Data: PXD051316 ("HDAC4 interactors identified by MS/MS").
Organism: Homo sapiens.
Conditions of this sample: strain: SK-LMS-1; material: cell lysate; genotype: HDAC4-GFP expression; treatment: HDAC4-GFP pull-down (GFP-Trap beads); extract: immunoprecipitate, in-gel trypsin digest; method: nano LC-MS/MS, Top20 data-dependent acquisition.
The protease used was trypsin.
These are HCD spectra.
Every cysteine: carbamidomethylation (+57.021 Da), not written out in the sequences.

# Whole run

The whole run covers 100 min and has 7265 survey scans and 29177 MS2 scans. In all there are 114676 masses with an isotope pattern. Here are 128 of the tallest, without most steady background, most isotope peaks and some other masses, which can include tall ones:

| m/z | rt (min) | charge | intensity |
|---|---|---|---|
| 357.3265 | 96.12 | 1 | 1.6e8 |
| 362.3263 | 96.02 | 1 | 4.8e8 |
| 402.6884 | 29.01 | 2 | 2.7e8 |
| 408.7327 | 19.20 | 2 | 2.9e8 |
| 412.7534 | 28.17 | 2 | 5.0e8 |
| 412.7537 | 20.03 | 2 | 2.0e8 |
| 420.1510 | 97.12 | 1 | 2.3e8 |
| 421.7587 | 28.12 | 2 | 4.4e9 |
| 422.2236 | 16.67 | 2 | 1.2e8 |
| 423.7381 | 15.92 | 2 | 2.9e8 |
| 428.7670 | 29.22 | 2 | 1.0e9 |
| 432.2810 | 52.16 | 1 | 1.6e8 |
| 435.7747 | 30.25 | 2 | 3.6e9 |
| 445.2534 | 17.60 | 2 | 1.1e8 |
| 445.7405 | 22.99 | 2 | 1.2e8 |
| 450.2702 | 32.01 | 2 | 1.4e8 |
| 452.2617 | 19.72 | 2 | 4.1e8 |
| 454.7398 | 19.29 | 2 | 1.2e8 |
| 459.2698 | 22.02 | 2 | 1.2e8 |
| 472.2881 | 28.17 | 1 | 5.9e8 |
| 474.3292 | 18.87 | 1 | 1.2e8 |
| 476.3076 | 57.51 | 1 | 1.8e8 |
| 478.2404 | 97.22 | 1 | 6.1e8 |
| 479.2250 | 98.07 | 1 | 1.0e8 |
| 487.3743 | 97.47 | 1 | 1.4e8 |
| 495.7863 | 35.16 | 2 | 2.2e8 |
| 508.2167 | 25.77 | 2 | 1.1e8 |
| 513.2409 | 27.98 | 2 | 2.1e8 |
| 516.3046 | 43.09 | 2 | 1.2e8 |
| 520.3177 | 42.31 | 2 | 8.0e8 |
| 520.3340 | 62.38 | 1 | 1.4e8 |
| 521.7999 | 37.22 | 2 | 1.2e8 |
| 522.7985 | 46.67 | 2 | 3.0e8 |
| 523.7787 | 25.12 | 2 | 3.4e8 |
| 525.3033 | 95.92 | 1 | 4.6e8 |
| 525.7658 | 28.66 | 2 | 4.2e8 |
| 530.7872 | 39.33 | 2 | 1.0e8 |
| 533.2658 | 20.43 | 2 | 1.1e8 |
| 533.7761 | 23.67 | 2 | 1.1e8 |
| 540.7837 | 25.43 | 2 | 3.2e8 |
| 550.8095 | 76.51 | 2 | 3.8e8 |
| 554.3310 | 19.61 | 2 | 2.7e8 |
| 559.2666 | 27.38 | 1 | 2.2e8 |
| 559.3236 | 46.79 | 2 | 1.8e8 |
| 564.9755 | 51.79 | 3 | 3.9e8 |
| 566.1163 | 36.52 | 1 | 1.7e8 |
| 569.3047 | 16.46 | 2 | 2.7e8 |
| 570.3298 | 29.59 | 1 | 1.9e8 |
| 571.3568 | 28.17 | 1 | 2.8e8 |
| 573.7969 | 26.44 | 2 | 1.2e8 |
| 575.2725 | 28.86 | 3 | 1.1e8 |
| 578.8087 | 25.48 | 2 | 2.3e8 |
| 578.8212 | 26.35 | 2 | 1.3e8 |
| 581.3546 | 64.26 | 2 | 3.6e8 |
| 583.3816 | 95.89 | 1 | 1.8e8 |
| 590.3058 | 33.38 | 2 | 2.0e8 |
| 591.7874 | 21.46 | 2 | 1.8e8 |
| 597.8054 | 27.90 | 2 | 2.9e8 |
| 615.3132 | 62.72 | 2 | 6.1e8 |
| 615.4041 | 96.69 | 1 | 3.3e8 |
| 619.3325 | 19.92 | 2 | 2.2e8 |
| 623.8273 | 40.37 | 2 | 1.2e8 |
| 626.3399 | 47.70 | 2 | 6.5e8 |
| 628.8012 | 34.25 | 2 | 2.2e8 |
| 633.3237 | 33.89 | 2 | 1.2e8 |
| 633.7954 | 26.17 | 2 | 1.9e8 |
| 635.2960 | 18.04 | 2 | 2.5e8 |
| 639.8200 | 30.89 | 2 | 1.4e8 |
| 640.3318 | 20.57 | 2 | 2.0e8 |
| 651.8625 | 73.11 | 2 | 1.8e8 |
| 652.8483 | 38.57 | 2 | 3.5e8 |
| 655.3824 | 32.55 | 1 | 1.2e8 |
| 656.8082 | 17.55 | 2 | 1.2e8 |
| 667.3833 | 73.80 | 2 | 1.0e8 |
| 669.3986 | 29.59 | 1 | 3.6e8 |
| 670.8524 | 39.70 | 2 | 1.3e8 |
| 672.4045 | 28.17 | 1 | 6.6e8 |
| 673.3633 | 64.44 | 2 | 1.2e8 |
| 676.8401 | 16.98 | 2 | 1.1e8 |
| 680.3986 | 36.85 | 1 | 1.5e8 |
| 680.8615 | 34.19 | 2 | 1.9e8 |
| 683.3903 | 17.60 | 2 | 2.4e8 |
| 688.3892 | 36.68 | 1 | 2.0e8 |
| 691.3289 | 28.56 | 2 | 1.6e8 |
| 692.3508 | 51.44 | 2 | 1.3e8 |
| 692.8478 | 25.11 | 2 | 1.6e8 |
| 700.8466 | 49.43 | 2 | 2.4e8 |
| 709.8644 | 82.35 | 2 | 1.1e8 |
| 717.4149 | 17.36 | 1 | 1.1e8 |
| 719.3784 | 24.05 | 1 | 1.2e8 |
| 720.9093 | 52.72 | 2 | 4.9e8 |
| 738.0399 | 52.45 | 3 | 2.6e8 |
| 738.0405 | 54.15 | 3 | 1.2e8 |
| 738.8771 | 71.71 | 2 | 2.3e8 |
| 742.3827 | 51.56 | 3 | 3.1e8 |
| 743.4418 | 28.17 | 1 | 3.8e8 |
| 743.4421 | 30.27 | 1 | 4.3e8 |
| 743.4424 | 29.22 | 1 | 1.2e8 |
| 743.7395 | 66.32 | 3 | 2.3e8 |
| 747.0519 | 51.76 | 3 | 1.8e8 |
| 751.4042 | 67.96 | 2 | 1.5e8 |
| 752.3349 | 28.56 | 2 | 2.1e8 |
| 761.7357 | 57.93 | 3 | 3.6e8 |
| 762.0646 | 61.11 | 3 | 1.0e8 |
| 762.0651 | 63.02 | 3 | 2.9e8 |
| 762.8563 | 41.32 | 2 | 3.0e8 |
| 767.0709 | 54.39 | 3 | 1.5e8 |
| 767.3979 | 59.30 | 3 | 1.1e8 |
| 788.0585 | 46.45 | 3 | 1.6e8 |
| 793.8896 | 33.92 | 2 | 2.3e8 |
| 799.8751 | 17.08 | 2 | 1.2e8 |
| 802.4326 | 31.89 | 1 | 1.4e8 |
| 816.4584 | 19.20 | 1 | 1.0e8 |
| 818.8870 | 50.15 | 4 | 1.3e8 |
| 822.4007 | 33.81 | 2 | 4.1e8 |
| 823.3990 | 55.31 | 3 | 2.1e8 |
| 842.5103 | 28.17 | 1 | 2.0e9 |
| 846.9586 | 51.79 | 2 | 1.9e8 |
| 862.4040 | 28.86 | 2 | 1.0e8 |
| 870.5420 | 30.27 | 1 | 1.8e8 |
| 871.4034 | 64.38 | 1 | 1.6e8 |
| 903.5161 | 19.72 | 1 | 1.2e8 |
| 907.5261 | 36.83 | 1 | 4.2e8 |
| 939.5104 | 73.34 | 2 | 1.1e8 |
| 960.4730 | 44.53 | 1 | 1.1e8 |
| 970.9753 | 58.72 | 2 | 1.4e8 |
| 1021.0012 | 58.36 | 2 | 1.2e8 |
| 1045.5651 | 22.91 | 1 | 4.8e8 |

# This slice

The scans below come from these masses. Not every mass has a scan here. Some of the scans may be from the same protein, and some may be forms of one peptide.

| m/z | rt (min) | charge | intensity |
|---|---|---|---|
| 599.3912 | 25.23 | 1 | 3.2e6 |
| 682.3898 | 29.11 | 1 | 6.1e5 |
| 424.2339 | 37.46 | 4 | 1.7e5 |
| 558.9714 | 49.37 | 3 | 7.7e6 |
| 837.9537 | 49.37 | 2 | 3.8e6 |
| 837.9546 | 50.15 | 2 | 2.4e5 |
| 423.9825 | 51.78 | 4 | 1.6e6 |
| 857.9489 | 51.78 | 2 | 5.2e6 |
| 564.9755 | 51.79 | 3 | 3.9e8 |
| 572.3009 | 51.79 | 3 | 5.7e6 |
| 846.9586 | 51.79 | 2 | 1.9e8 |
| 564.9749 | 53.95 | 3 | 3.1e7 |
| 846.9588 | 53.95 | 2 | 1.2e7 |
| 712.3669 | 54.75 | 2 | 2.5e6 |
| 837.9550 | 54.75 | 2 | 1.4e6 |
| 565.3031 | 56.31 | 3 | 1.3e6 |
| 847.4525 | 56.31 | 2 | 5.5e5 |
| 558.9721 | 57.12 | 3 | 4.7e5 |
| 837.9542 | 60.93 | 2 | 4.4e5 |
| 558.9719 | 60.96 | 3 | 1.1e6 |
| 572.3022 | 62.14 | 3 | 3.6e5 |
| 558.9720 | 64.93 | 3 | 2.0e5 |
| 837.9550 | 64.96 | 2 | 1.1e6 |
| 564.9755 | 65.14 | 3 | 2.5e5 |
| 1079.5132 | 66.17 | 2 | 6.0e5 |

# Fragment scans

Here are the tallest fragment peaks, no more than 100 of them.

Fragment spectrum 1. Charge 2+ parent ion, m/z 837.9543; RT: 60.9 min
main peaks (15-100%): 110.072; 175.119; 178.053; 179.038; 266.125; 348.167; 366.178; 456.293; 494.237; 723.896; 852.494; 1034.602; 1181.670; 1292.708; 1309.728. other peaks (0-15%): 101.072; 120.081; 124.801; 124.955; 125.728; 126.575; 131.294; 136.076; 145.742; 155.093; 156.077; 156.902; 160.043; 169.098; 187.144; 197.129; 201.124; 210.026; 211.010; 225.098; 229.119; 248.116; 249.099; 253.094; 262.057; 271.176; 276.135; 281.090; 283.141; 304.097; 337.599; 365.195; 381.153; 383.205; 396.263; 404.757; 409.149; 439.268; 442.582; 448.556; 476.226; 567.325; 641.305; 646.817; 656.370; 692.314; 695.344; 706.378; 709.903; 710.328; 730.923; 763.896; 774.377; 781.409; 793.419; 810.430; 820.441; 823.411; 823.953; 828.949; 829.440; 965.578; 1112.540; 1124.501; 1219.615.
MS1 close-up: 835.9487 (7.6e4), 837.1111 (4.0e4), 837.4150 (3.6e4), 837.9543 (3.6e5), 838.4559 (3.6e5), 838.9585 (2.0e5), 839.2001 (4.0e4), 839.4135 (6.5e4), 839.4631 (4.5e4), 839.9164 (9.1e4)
Putative peptide: LDHQFS(-h2o)LPVAEPALR, probability 0.90
Protein: Histone deacetylase 4 (HDAC4, P56524)
Annotated peaks: 1181.67 [y11]; 1309.73 [y12]; 456.29 [y4]; 110.07 [imm. H]; 1034.60 [y10]; 366.18 [b3]; 852.49 [y8]; 494.24 [b4]; 723.90 [y13++]; 175.12 [y1]; 266.13 [HQ internal]; 1292.71 [y12-NH3]; 348.17 [b3-H2O]; 253.09 [DH internal]; 439.27 [y4-NH3]; 476.23 [b4-H2O]; 829.44 [precursor-NH3++]; 120.08 [imm. F]; 823.41 [b7]; 656.37 [y6]; 641.31 [b5]; 381.15 [DHQ internal]; 567.33 [y5-H2O]; 710.33 [b6]; 781.41 [y14++]; 1219.62 [b11]; 828.95 [precursor-H2O++]; 201.12 [a2]; 965.58 [y9]; 197.13 [PV internal]; 169.10 [PA internal]; 101.07 [imm. Q]; 225.10 [DH-CO internal]; 271.18 [y2-NH3]; 692.31 [b6-H2O]; 229.12 [b2]; 276.14 [QF internal]

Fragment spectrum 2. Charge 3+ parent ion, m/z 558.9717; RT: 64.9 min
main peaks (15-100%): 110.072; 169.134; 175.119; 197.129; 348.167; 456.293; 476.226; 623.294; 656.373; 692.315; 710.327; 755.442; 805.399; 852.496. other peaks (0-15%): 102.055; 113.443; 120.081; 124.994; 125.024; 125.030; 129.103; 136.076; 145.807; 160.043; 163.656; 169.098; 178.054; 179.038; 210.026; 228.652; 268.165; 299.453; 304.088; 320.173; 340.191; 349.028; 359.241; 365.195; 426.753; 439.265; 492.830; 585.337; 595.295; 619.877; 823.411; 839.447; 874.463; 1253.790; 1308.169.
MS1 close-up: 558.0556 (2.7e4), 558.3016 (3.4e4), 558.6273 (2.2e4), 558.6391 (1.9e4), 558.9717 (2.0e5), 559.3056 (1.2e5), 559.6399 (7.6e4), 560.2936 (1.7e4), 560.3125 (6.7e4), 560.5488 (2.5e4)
Same neutral mass as scan 1, at another charge, but 4 min later. A modification may sit on another residue here, which would move the fragments between the two sites. Recurring here: that scan's b6, b7, y1, y4, y6 and y8.
Putative peptide: LD(-h2o)HQFSLPVAEPALR, probability 0.85; or something else, probability 0.15
Protein: Histone deacetylase 4 (HDAC4, P56524)
Annotated peaks: 656.37 [y6]; 456.29 [y4]; 692.32 [b6-H2O]; 476.23 [b4]; 169.13 [PV-CO internal]; 805.40 [b7-H2O]; 175.12 [y1]; 755.44 [y7]; 348.17 [b3]; 852.50 [y8]; 623.29 [b5]; 710.33 [b6]; 197.13 [PV internal]; 110.07 [imm. H]; 585.34 [y5]; 228.65 [y4++]; 320.17 [a3]; 120.08 [imm. F]; 426.75 [y8++]; 823.41 [b7]; 102.06 [imm. E]; 169.10 [PA internal]; 439.27 [y4-NH3]; 359.24 [y3]; 268.17 [PVA internal]

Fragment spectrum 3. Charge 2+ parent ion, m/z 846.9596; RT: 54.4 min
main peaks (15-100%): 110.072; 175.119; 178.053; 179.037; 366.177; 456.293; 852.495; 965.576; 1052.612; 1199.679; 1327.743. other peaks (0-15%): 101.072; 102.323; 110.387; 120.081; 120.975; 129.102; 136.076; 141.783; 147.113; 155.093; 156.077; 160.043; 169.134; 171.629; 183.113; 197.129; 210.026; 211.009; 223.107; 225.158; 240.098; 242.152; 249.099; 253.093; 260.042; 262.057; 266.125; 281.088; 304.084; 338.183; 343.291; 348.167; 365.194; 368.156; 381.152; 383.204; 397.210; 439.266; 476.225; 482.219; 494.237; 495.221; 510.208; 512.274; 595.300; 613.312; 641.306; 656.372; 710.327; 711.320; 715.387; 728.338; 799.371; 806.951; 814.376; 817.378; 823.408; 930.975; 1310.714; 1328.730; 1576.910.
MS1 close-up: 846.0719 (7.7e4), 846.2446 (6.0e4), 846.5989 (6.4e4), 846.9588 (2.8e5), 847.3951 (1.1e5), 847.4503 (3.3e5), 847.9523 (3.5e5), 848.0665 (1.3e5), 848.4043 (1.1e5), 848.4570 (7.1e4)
Against scan 1, this peptide measures about 18.01 Da heavier. Shared peaks include scan 1's b3, b4, b5, y1, y4, y6, y8 and y9. Shifted by that mass: scan 1's b6 to 728.34, y10 to 1052.61, y11 to 1199.68, y12 to 1327.74.
Putative peptide: LDHQFSLPVAEPALR, probability 0.99
Protein: Histone deacetylase 4 (HDAC4, P56524)
Annotated peaks: 852.50 [y8]; 1199.68 [y11]; 1052.61 [y10]; 456.29 [y4]; 366.18 [b3]; 110.07 [imm. H]; 965.58 [y9]; 175.12 [y1]; 1327.74 [y12]; 266.13 [HQ internal]; 494.24 [b4]; 439.27 [y4-NH3]; 348.17 [b3-H2O]; 641.31 [b5]; 710.33 [b6-H2O]; 253.09 [DH internal]; 381.15 [DHQ internal]; 728.34 [b6]; 101.07 [imm. Q]; 656.37 [y6]; 476.23 [b4-H2O]; 823.41 [b7-H2O]; 1310.71 [y12-NH3]; 613.31 [a5]; 397.21 [PVAE internal]; 120.08 [imm. F]; 338.18 [a3]; 169.13 [PV-CO internal]; 197.13 [PV internal]

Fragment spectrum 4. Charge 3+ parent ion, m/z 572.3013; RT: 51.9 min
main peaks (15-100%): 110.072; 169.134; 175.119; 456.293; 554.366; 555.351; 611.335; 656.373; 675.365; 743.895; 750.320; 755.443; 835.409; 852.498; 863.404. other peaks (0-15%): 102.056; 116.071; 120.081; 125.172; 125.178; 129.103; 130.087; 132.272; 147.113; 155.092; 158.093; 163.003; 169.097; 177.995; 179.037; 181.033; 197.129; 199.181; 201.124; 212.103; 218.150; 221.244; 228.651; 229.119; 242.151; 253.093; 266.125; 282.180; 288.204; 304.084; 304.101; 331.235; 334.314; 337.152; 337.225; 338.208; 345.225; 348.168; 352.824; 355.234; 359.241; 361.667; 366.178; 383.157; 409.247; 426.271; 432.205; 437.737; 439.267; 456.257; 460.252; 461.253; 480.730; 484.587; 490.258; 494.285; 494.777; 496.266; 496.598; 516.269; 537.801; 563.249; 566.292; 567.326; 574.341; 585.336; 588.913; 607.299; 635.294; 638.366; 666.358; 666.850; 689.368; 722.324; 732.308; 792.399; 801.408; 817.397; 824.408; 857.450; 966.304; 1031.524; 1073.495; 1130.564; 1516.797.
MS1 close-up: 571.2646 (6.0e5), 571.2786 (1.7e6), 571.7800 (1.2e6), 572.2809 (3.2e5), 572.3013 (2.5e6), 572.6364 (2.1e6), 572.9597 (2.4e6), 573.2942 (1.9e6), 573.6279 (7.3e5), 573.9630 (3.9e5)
Putative peptide: unassigned

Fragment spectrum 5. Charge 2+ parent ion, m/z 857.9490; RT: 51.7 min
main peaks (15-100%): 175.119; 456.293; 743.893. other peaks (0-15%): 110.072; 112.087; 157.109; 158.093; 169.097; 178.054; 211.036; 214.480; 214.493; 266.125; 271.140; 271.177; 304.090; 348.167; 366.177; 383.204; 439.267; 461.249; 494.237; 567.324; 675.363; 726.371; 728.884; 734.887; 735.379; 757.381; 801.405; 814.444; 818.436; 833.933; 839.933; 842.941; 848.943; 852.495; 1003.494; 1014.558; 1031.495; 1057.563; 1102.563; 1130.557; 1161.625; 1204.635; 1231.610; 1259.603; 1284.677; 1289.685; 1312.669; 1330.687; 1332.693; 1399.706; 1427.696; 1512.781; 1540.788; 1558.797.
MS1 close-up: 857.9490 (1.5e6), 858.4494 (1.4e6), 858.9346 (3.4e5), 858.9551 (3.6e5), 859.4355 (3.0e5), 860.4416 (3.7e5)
Putative peptide: no reliable match

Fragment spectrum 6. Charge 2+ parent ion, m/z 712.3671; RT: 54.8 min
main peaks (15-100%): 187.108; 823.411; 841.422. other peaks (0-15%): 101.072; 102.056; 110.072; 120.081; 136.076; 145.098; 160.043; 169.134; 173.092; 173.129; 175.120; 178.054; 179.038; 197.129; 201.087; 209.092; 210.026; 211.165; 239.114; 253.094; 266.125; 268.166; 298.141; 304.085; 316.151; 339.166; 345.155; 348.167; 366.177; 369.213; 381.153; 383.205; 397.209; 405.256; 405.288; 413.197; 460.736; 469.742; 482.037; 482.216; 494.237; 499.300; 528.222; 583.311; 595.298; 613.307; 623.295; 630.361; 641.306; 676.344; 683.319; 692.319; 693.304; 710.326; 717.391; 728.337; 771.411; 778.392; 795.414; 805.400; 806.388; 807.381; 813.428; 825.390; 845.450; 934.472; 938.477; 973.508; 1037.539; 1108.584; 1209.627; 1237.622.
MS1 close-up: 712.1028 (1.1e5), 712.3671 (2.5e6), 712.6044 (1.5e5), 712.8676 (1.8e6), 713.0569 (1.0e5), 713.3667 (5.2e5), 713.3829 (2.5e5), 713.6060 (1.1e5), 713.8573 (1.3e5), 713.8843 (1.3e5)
Against scan 3, the neutral mass is about 269.18 Da lighter. Shared peaks include scan 3's b3, b4, b5 and b6. Moved by the same mass: scan 3's y4 to 187.11 (y2 here), y8 to 583.31 (y6 here).
Putative peptide: LDHQFSLPVAEPA, probability 0.99
Protein: Histone deacetylase 4 (HDAC4, P56524)
Annotated peaks: 187.11 [y2]; 823.41 [b7-H2O]; 841.42 [b7]; 728.34 [b6]; 710.33 [b6-H2O]; 494.24 [b4]; 641.31 [b5]; 397.21 [PVAE internal]; 268.17 [PVA internal]; 169.13 [PV-CO internal]; 110.07 [imm. H]; 366.18 [b3]; 266.13 [HQ internal]; 197.13 [PV internal]; 613.31 [a5]; 1037.54 [b9]; 201.09 [AE internal]; 102.06 [imm. E]; 1108.58 [b10]; 413.20 [HQF internal]; 813.43 [a7]; 469.74 [b8++]; 298.14 [y3-H2O]; 101.07 [imm. Q]; 1237.62 [b11]; 583.31 [y6]; 938.48 [b8]; 253.09 [DH internal]; 528.22 [DHQF internal]; 460.74 [b8-H2O++]; 348.17 [b3-H2O]; 316.15 [y3]; 120.08 [imm. F]; 1209.63 [a11]; 623.30 [b5-H2O]; 381.15 [DHQ internal]; 173.09 [AE-CO internal]

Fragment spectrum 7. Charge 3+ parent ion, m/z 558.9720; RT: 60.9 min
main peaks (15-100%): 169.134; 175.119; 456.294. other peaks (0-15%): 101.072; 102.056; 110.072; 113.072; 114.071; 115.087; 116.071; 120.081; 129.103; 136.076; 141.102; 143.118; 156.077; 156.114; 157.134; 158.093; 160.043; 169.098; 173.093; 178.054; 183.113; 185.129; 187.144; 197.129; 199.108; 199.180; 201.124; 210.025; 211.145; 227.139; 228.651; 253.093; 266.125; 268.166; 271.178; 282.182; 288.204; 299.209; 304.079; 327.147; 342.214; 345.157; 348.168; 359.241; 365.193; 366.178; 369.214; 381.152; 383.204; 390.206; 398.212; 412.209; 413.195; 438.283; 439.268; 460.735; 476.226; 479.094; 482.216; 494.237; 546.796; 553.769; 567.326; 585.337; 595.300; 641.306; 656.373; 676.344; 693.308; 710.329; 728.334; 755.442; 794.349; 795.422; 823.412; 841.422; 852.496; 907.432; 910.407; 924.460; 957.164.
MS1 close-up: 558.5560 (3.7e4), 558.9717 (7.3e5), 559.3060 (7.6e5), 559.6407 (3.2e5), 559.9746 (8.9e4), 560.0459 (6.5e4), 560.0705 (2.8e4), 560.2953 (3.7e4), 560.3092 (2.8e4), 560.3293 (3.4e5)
Same neutral mass as scan 1, at another charge and at about the same time. Shared peaks include scan 1's b4, b5, b6, b7, y1, y4, y6 and y8.
Putative peptide: LDHQFS(-h2o)LPVAEPALR, probability 0.80; or something else, probability 0.20
Protein: Histone deacetylase 4 (HDAC4, P56524), if the peptide is right
Annotated peaks: 456.29 [y4]; 169.13 [PV-CO internal]; 175.12 [y1]; 823.41 [b7]; 197.13 [PV internal]; 169.10 [PA internal]; 710.33 [b6]; 268.17 [PVA internal]; 439.27 [y4-NH3]; 359.24 [y3]; 656.37 [y6]; 110.07 [imm. H]; 120.08 [imm. F]; 228.65 [y4++]; 567.33 [y5-H2O]; 366.18 [b3]; 494.24 [b4]; 641.31 [b5]; 271.18 [y2-NH3]; 266.13 [HQ internal]; 282.18 [PAL internal]; 141.10 [PA-CO internal]; 288.20 [y2]; 482.22 [HQFS(-h2o) internal]; 342.21 [y3-NH3]; 158.09 [y1-NH3]; 585.34 [y5]; 253.09 [DH internal]; 755.44 [y7]; 460.74 [b8++]; 381.15 [DHQ internal]; 345.16 [QFS(-h2o) internal]; 438.28 [y4-H2O]; 102.06 [imm. E]; 852.50 [y8]; 101.07 [imm. Q]; 348.17 [b3-H2O]; 412.21 [b7++]; 795.42 [a7]; 183.11 [S(-h2o)L internal]; 476.23 [b4-H2O]; 157.13 [AL-CO internal]; 211.15 [LP internal]; 185.13 [AL internal]; 413.20 [HQF internal]; 327.15 [QFS(-h2o)-H2O internal]; 201.12 [a2]

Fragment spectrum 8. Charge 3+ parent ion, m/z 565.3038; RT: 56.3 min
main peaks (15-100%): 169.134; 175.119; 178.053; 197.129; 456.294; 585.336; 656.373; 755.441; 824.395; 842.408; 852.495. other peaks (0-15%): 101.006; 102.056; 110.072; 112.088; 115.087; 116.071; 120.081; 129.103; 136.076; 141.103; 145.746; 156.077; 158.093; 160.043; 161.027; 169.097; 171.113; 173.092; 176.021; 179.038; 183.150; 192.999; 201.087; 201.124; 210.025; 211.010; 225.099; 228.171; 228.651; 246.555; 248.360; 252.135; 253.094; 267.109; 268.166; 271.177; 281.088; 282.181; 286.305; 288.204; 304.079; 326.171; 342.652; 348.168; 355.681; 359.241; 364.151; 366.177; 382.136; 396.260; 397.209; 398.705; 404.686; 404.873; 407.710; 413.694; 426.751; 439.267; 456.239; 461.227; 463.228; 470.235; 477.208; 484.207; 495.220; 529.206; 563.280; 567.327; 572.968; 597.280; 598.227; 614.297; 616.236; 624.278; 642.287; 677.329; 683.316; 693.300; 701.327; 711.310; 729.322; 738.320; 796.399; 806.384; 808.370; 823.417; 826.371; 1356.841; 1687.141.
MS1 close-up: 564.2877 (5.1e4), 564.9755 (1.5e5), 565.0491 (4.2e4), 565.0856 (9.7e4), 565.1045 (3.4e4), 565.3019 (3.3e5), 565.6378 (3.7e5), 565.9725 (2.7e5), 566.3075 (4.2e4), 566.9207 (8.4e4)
Relative to scan 3, this peptide measures about 0.98 Da heavier. Recurring here: scan 3's b3, y1, y4, y6 and y8. Shifted by that mass: scan 3's b4 to 495.22, b5 to 642.29, b6 to 729.32.
Putative peptide: LDHQ(deam)FSLPVAEPALR, probability 0.99
Protein: Histone deacetylase 4 (HDAC4, P56524)
Annotated peaks: 656.37 [y6]; 456.29 [y4]; 169.13 [PV-CO internal]; 852.50 [y8]; 755.44 [y7]; 175.12 [y1]; 197.13 [PV internal]; 842.41 [b7]; 824.40 [b7-H2O]; 585.34 [y5]; 439.27 [y4-NH3]; 711.31 [b6-H2O]; 729.32 [b6]; 228.65 [y4++]; 120.08 [imm. F]; 169.10 [PA internal]; 382.14 [DHQ(deam) internal]; 110.07 [imm. H]; 268.17 [PVA internal]; 366.18 [b3]; 359.24 [y3]; 158.09 [y1-NH3]; 426.75 [y8++]; 102.06 [imm. E]; 267.11 [HQ(deam) internal]; 282.18 [PAL internal]; 225.10 [DH-CO internal]; 201.09 [AE internal]; 253.09 [DH internal]; 348.17 [b3-H2O]; 642.29 [b5]; 567.33 [y5-H2O]; 529.21 [DHQ(deam)F internal]; 288.20 [y2]; 397.21 [PVAE internal]; 495.22 [b4]; 173.09 [AE-CO internal]; 271.18 [y2-NH3]; 141.10 [PA-CO internal]; 171.11 [VA internal]; 701.33 [a6]; 614.30 [a5]; 477.21 [b4-H2O]; 470.24 [b8++]; 461.23 [b8-H2O++]; 364.15 [Q(deam)FS internal]; 624.28 [b5-H2O]; 201.12 [a2]; 112.09 [imm. R-NH3]

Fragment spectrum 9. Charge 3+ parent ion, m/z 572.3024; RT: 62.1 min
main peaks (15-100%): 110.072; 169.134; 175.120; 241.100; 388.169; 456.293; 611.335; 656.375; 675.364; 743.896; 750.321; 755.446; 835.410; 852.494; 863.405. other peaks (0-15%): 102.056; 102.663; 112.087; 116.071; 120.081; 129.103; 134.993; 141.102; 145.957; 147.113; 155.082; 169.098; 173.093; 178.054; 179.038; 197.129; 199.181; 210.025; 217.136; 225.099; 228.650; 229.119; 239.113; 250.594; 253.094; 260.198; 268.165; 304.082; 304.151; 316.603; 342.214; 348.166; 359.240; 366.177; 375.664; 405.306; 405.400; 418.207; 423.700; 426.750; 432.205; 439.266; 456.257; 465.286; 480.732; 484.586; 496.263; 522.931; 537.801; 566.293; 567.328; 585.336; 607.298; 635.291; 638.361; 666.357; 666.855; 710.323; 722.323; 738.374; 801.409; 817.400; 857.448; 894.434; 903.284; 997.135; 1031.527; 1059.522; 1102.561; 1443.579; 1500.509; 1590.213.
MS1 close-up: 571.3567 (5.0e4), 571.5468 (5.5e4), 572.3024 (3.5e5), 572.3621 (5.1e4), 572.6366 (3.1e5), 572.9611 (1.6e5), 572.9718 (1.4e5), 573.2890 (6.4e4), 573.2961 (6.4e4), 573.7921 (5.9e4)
Putative peptide: none found

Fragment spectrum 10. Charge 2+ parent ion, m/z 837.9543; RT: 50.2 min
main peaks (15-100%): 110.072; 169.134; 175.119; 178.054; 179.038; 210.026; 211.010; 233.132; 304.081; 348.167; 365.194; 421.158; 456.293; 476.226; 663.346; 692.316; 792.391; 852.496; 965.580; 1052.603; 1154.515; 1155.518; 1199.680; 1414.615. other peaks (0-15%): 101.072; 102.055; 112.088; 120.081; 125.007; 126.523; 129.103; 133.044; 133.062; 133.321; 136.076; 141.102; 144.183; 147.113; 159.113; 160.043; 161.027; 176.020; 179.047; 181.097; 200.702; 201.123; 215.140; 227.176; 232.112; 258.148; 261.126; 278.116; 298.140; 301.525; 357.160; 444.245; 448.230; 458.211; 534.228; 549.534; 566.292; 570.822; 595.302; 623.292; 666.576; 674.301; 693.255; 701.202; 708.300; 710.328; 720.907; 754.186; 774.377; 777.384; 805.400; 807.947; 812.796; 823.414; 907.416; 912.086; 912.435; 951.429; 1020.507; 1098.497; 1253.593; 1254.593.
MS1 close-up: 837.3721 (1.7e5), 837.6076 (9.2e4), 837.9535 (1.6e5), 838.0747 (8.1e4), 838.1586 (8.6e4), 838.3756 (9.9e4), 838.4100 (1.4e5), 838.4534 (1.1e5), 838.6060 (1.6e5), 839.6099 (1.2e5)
The same precursor as scan 1, but 11 min earlier. A modification may sit on another residue here, which would move the fragments between the two sites. The peaks in common include scan 1's b6, b7, y1, y4, y8 and y9.
Putative peptide: LD(-h2o)HQFSLPVAEPALR, probability 0.85; or something else, probability 0.15
Protein: Histone deacetylase 4 (HDAC4, P56524)
Annotated peaks: 852.50 [y8]; 1199.68 [y11]; 476.23 [b4]; 175.12 [y1]; 1052.60 [y10]; 110.07 [imm. H]; 348.17 [b3]; 456.29 [y4]; 965.58 [y9]; 692.32 [b6-H2O]; 101.07 [imm. Q]; 623.29 [b5]; 805.40 [b7-H2O]; 120.08 [imm. F]; 710.33 [b6]; 102.06 [imm. E]; 823.41 [b7]; 448.23 [a4]; 298.14 [AEP internal]; 112.09 [imm. R-NH3]; 458.21 [b4-H2O]; 595.30 [a5]

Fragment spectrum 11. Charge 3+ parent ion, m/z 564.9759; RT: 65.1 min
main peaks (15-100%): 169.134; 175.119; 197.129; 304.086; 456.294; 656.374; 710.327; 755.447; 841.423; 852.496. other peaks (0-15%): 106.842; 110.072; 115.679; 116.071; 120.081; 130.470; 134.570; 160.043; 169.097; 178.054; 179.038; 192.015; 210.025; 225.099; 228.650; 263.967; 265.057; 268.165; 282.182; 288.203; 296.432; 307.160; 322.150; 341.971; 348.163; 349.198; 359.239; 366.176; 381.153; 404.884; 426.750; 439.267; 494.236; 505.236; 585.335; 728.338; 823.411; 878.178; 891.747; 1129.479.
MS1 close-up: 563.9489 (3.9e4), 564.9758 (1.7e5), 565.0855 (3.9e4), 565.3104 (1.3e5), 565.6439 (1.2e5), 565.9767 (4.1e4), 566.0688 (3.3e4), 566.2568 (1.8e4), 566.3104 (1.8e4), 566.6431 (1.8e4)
Same neutral mass as scan 3, in a different charge state, but 11 min later. Shared peaks include scan 3's b3, b4, b6, y1, y4, y6 and y8.
Putative peptide: LDHQFSLPVAEPALR, probability 0.99
Protein: Histone deacetylase 4 (HDAC4, P56524)
Annotated peaks: 656.37 [y6]; 456.29 [y4]; 169.13 [PV-CO internal]; 852.50 [y8]; 175.12 [y1]; 755.45 [y7]; 197.13 [PV internal]; 841.42 [b7]; 710.33 [b6-H2O]; 585.34 [y5]; 120.08 [imm. F]; 823.41 [b7-H2O]; 439.27 [y4-NH3]; 228.65 [y4++]; 728.34 [b6]; 359.24 [y3]; 366.18 [b3]; 169.10 [PA internal]; 288.20 [y2]; 268.17 [PVA internal]; 381.15 [DHQ internal]; 426.75 [y8++]; 282.18 [PAL internal]; 494.24 [b4]; 348.16 [b3-H2O]; 110.07 [imm. H]

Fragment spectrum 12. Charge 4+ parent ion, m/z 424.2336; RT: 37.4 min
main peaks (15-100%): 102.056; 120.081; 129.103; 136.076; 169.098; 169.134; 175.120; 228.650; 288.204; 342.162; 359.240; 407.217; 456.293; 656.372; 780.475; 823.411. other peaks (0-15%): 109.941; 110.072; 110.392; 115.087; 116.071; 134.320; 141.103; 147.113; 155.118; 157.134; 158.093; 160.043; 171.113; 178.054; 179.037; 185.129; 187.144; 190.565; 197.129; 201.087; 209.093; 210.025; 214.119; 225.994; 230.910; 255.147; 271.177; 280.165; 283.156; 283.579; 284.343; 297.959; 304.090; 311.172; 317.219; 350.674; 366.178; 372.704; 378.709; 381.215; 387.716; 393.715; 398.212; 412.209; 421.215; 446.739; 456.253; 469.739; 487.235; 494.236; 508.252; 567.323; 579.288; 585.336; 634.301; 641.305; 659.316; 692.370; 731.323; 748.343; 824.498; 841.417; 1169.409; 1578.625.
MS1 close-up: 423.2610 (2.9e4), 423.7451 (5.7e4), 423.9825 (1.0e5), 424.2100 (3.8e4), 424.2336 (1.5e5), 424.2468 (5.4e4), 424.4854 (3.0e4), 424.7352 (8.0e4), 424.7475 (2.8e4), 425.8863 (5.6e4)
Putative peptide: LDHQFSLPVAEPALR picked at isotope +1, probability 0.99
Protein: Histone deacetylase 4 (HDAC4, P56524)
Annotated peaks: 456.29 [y4]; 175.12 [y1]; 359.24 [y3]; 102.06 [imm. E]; 169.13 [PV-CO internal]; 228.65 [y4++]; 288.20 [y2]; 120.08 [imm. F]; 656.37 [y6]; 823.41 [b7-H2O]; 169.10 [PA internal]; 110.07 [imm. H]; 494.24 [b4]; 158.09 [y1-NH3]; 271.18 [y2-NH3]; 197.13 [PV internal]; 157.13 [AL-CO internal]; 201.09 [AE internal]; 185.13 [AL internal]; 412.21 [b7-H2O++]; 841.42 [b7]; 141.10 [PA-CO internal]; 567.32 [y5-H2O]; 641.31 [b5]; 585.34 [y5]; 469.74 [b8++]; 366.18 [b3]; 421.22 [b7++]; 171.11 [VA internal]

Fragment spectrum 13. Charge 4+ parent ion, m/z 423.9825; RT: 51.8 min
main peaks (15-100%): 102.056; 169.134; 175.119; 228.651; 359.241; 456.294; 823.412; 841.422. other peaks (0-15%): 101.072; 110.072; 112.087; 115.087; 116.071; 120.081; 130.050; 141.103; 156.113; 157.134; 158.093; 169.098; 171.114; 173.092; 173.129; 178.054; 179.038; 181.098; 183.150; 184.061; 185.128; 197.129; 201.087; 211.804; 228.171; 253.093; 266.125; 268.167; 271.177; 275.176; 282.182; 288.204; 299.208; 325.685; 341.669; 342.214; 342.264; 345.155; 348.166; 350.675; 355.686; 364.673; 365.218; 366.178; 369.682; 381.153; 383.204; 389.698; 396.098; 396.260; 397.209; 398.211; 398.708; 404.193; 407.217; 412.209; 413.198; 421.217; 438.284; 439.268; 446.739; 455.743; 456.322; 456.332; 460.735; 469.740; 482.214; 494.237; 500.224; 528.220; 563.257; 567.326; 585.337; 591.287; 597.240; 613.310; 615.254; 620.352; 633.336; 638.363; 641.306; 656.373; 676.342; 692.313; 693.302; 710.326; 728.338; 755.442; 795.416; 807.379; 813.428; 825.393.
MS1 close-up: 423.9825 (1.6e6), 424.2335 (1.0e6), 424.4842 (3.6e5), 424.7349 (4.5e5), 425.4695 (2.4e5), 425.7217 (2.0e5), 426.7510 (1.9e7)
The same neutral mass as scan 3, in a different charge state, but 3 min earlier. The peaks in common include that scan's b3, b4, b5, b6, y1, y4 and y6.
Putative peptide: LDHQFSLPVAEPALR, probability 0.99
Protein: Histone deacetylase 4 (HDAC4, P56524)
Annotated peaks: 456.29 [y4]; 102.06 [imm. E]; 228.65 [y4++]; 175.12 [y1]; 359.24 [y3]; 169.13 [PV-CO internal]; 841.42 [b7]; 823.41 [b7-H2O]; 710.33 [b6-H2O]; 656.37 [y6]; 197.13 [PV internal]; 728.34 [b6]; 288.20 [y2]; 169.10 [PA internal]; 120.08 [imm. F]; 567.33 [y5-H2O]; 110.07 [imm. H]; 439.27 [y4-NH3]; 494.24 [b4]; 201.09 [AE internal]; 366.18 [b3]; 141.10 [PA-CO internal]; 271.18 [y2-NH3]; 585.34 [y5]; 268.17 [PVA internal]; 641.31 [b5]; 158.09 [y1-NH3]; 282.18 [PAL internal]; 460.74 [b8-H2O++]; 266.13 [HQ internal]; 638.36 [y6-H2O]; 173.09 [AE-CO internal]; 755.44 [y7]; 613.31 [a5]; 157.13 [AL-CO internal]; 381.15 [DHQ internal]; 364.67 [b6++]; 412.21 [b7-H2O++]; 185.13 [AL internal]; 253.09 [DH internal]; 112.09 [imm. R-NH3]; 813.43 [a7]; 342.21 [y3-NH3]; 421.22 [b7++]; 438.28 [y4-H2O]; 469.74 [b8++]; 500.22 [HQFS internal]; 348.17 [b3-H2O]; 101.07 [imm. Q]; 397.21 [PVAE internal]; 528.22 [DHQF internal]; 171.11 [VA internal]

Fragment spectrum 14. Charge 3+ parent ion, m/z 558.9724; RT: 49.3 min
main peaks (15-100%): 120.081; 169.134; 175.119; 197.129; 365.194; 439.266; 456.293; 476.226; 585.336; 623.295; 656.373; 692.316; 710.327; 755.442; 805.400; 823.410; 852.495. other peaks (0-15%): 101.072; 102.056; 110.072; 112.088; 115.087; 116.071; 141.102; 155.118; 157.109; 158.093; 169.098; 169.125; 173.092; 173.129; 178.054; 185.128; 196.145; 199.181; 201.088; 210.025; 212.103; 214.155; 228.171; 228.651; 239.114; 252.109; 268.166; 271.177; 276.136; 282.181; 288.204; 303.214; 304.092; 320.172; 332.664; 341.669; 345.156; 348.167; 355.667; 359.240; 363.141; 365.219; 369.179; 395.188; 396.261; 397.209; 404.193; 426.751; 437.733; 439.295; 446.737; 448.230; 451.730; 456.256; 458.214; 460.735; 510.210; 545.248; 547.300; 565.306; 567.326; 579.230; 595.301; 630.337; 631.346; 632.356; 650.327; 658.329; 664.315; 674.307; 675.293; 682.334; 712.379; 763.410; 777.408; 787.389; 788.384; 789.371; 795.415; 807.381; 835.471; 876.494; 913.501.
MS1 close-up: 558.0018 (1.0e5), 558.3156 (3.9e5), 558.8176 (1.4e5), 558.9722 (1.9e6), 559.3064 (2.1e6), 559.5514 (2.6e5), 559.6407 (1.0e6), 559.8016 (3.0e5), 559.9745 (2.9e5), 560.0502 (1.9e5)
The same neutral mass as scan 1, at another charge, but 12 min earlier. A modification may sit on another residue here, which would move the fragments between the two sites. The peaks in common include scan 1's b6, b7, y1, y4, y6 and y8.
Putative peptide: LD(-h2o)HQFSLPVAEPALR, probability 0.85; or something else, probability 0.15
Protein: Histone deacetylase 4 (HDAC4, P56524)
Annotated peaks: 656.37 [y6]; 456.29 [y4]; 169.13 [PV-CO internal]; 476.23 [b4]; 692.32 [b6-H2O]; 852.50 [y8]; 755.44 [y7]; 175.12 [y1]; 805.40 [b7-H2O]; 197.13 [PV internal]; 439.27 [y4-NH3]; 585.34 [y5]; 623.30 [b5]; 823.41 [b7]; 120.08 [imm. F]; 710.33 [b6]; 348.17 [b3]; 426.75 [y8++]; 268.17 [PVA internal]; 169.10 [PA internal]; 228.65 [y4++]; 110.07 [imm. H]; 448.23 [a4]; 359.24 [y3]; 363.14 [D(-h2o)HQ internal]; 282.18 [PAL internal]; 397.21 [PVAE internal]; 158.09 [y1-NH3]; 460.74 [b8++]; 271.18 [y2-NH3]; 567.33 [y5-H2O]; 795.42 [a7]; 510.21 [D(-h2o)HQF internal]; 451.73 [b8-H2O++]; 201.09 [AE internal]; 288.20 [y2]; 355.67 [b6++]; 102.06 [imm. E]; 141.10 [PA-CO internal]; 650.33 [b12-NH3++]; 595.30 [a5]; 458.21 [b4-H2O]; 276.14 [QF internal]; 173.09 [AE-CO internal]; 369.18 [AEPA internal]; 682.33 [a6]; 835.47 [y8-NH3]; 101.07 [imm. Q]; 112.09 [imm. R-NH3]; 157.11 [y1-H2O]; 185.13 [AL internal]; 320.17 [a3]

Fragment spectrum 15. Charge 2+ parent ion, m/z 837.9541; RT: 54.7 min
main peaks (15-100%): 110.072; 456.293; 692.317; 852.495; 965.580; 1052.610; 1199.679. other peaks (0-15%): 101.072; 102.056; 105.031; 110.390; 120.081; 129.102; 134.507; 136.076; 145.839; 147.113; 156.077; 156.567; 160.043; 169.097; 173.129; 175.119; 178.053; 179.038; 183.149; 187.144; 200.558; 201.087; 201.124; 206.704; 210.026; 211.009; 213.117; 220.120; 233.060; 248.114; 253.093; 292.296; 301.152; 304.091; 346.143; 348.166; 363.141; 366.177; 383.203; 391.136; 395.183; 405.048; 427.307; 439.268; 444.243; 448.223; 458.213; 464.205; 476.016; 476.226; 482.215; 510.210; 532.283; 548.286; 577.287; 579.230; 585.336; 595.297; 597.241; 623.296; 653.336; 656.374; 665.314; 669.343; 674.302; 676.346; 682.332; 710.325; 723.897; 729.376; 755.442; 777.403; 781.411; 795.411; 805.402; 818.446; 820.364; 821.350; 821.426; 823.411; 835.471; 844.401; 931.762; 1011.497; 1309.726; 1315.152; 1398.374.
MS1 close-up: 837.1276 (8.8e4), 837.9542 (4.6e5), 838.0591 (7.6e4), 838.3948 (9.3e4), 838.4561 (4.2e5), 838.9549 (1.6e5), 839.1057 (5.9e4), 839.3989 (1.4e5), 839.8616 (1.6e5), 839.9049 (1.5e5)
Putative peptide: unknown

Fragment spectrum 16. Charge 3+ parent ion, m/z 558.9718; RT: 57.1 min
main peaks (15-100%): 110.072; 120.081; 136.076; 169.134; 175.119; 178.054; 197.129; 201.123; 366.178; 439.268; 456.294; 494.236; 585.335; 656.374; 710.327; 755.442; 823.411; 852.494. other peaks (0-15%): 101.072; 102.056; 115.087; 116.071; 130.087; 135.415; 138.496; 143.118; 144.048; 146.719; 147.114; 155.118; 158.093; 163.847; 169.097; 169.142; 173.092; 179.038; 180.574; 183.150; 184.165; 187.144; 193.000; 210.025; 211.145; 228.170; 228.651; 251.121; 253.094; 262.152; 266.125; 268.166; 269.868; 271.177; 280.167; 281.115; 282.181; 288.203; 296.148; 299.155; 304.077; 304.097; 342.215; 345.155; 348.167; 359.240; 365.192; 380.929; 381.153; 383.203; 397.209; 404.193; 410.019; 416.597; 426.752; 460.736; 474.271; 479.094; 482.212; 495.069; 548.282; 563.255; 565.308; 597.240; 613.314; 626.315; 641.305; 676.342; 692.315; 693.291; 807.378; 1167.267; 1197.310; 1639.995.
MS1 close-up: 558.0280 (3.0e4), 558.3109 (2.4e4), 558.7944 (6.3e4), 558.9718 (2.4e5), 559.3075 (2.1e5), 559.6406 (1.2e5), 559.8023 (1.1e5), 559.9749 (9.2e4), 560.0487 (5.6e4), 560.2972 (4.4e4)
The same precursor as scan 2, but 8 min earlier. A modification may sit on another residue here, which would move the fragments between the two sites. Recurring here: that scan's y3, y4, y4++, y5, y6, y7, y8 and y8++.
Putative peptide: LDHQFS(-h2o)LPVAEPALR, probability 0.90
Protein: Histone deacetylase 4 (HDAC4, P56524)
Annotated peaks: 656.37 [y6]; 456.29 [y4]; 169.13 [PV-CO internal]; 852.49 [y8]; 120.08 [imm. F]; 710.33 [b6]; 755.44 [y7]; 175.12 [y1]; 197.13 [PV internal]; 110.07 [imm. H]; 494.24 [b4]; 823.41 [b7]; 585.34 [y5]; 439.27 [y4-NH3]; 201.12 [a2]; 366.18 [b3]; 228.65 [y4++]; 268.17 [PVA internal]; 641.31 [b5]; 253.09 [DH internal]; 266.13 [HQ internal]; 426.75 [y8++]; 169.10 [PA internal]; 460.74 [b8++]; 282.18 [PAL internal]; 348.17 [b3-H2O]; 397.21 [PVAE internal]; 381.15 [DHQ internal]; 271.18 [y2-NH3]; 288.20 [y2]; 101.07 [imm. Q]; 211.15 [LP internal]; 183.15 [LP-CO internal]; 359.24 [y3]; 345.16 [QFS(-h2o) internal]; 158.09 [y1-NH3]; 280.17 [S(-h2o)LP internal]; 613.31 [a5]; 342.22 [y3-NH3]; 482.21 [HQFS(-h2o) internal]; 102.06 [imm. E]; 692.32 [b6-H2O]

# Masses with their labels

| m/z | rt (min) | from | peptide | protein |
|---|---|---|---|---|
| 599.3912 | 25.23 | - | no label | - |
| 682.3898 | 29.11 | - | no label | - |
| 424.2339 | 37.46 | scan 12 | LDHQFSLPVAEPALR picked at isotope +1 | HDAC4 |
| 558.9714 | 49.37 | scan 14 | LD(-h2o)HQFSLPVAEPALR | HDAC4 |
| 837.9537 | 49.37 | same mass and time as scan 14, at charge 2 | LD(-h2o)HQFSLPVAEPALR | HDAC4 |
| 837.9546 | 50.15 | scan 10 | LD(-h2o)HQFSLPVAEPALR | HDAC4 |
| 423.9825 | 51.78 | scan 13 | LDHQFSLPVAEPALR | HDAC4 |
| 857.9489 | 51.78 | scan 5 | no label | - |
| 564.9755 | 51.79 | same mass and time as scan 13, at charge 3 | LDHQFSLPVAEPALR | HDAC4 |
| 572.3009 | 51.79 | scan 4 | no label | - |
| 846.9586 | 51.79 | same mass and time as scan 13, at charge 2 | LDHQFSLPVAEPALR | HDAC4 |
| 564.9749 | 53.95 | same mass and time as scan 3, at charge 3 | LDHQFSLPVAEPALR | HDAC4 |
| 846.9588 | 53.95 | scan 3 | LDHQFSLPVAEPALR | HDAC4 |
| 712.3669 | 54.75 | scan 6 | LDHQFSLPVAEPA | HDAC4 |
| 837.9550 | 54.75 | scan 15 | no label | - |
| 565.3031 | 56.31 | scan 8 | LDHQ(deam)FSLPVAEPALR | HDAC4 |
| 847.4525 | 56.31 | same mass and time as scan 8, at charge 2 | LDHQ(deam)FSLPVAEPALR | HDAC4 |
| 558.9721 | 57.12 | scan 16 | LDHQFS(-h2o)LPVAEPALR | HDAC4 |
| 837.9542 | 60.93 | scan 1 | LDHQFS(-h2o)LPVAEPALR | HDAC4 |
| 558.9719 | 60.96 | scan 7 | LDHQFS(-h2o)LPVAEPALR (uncertain) | HDAC4, if the peptide is right |
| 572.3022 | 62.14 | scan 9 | no label | - |
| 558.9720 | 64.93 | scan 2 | LD(-h2o)HQFSLPVAEPALR | HDAC4 |
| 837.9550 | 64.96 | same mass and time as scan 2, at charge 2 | LD(-h2o)HQFSLPVAEPALR | HDAC4 |
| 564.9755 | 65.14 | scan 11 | LDHQFSLPVAEPALR | HDAC4 |
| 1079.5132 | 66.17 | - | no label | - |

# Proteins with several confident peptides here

- Scans 1, 2, 3, 6, 8, 10, 11, 12, 13, 14 and 16: 2 peptides of Histone deacetylase 4 (HDAC4, P56524). These scans cover residues 53-67 of its 1084 residues. Scan 7 may belong here too.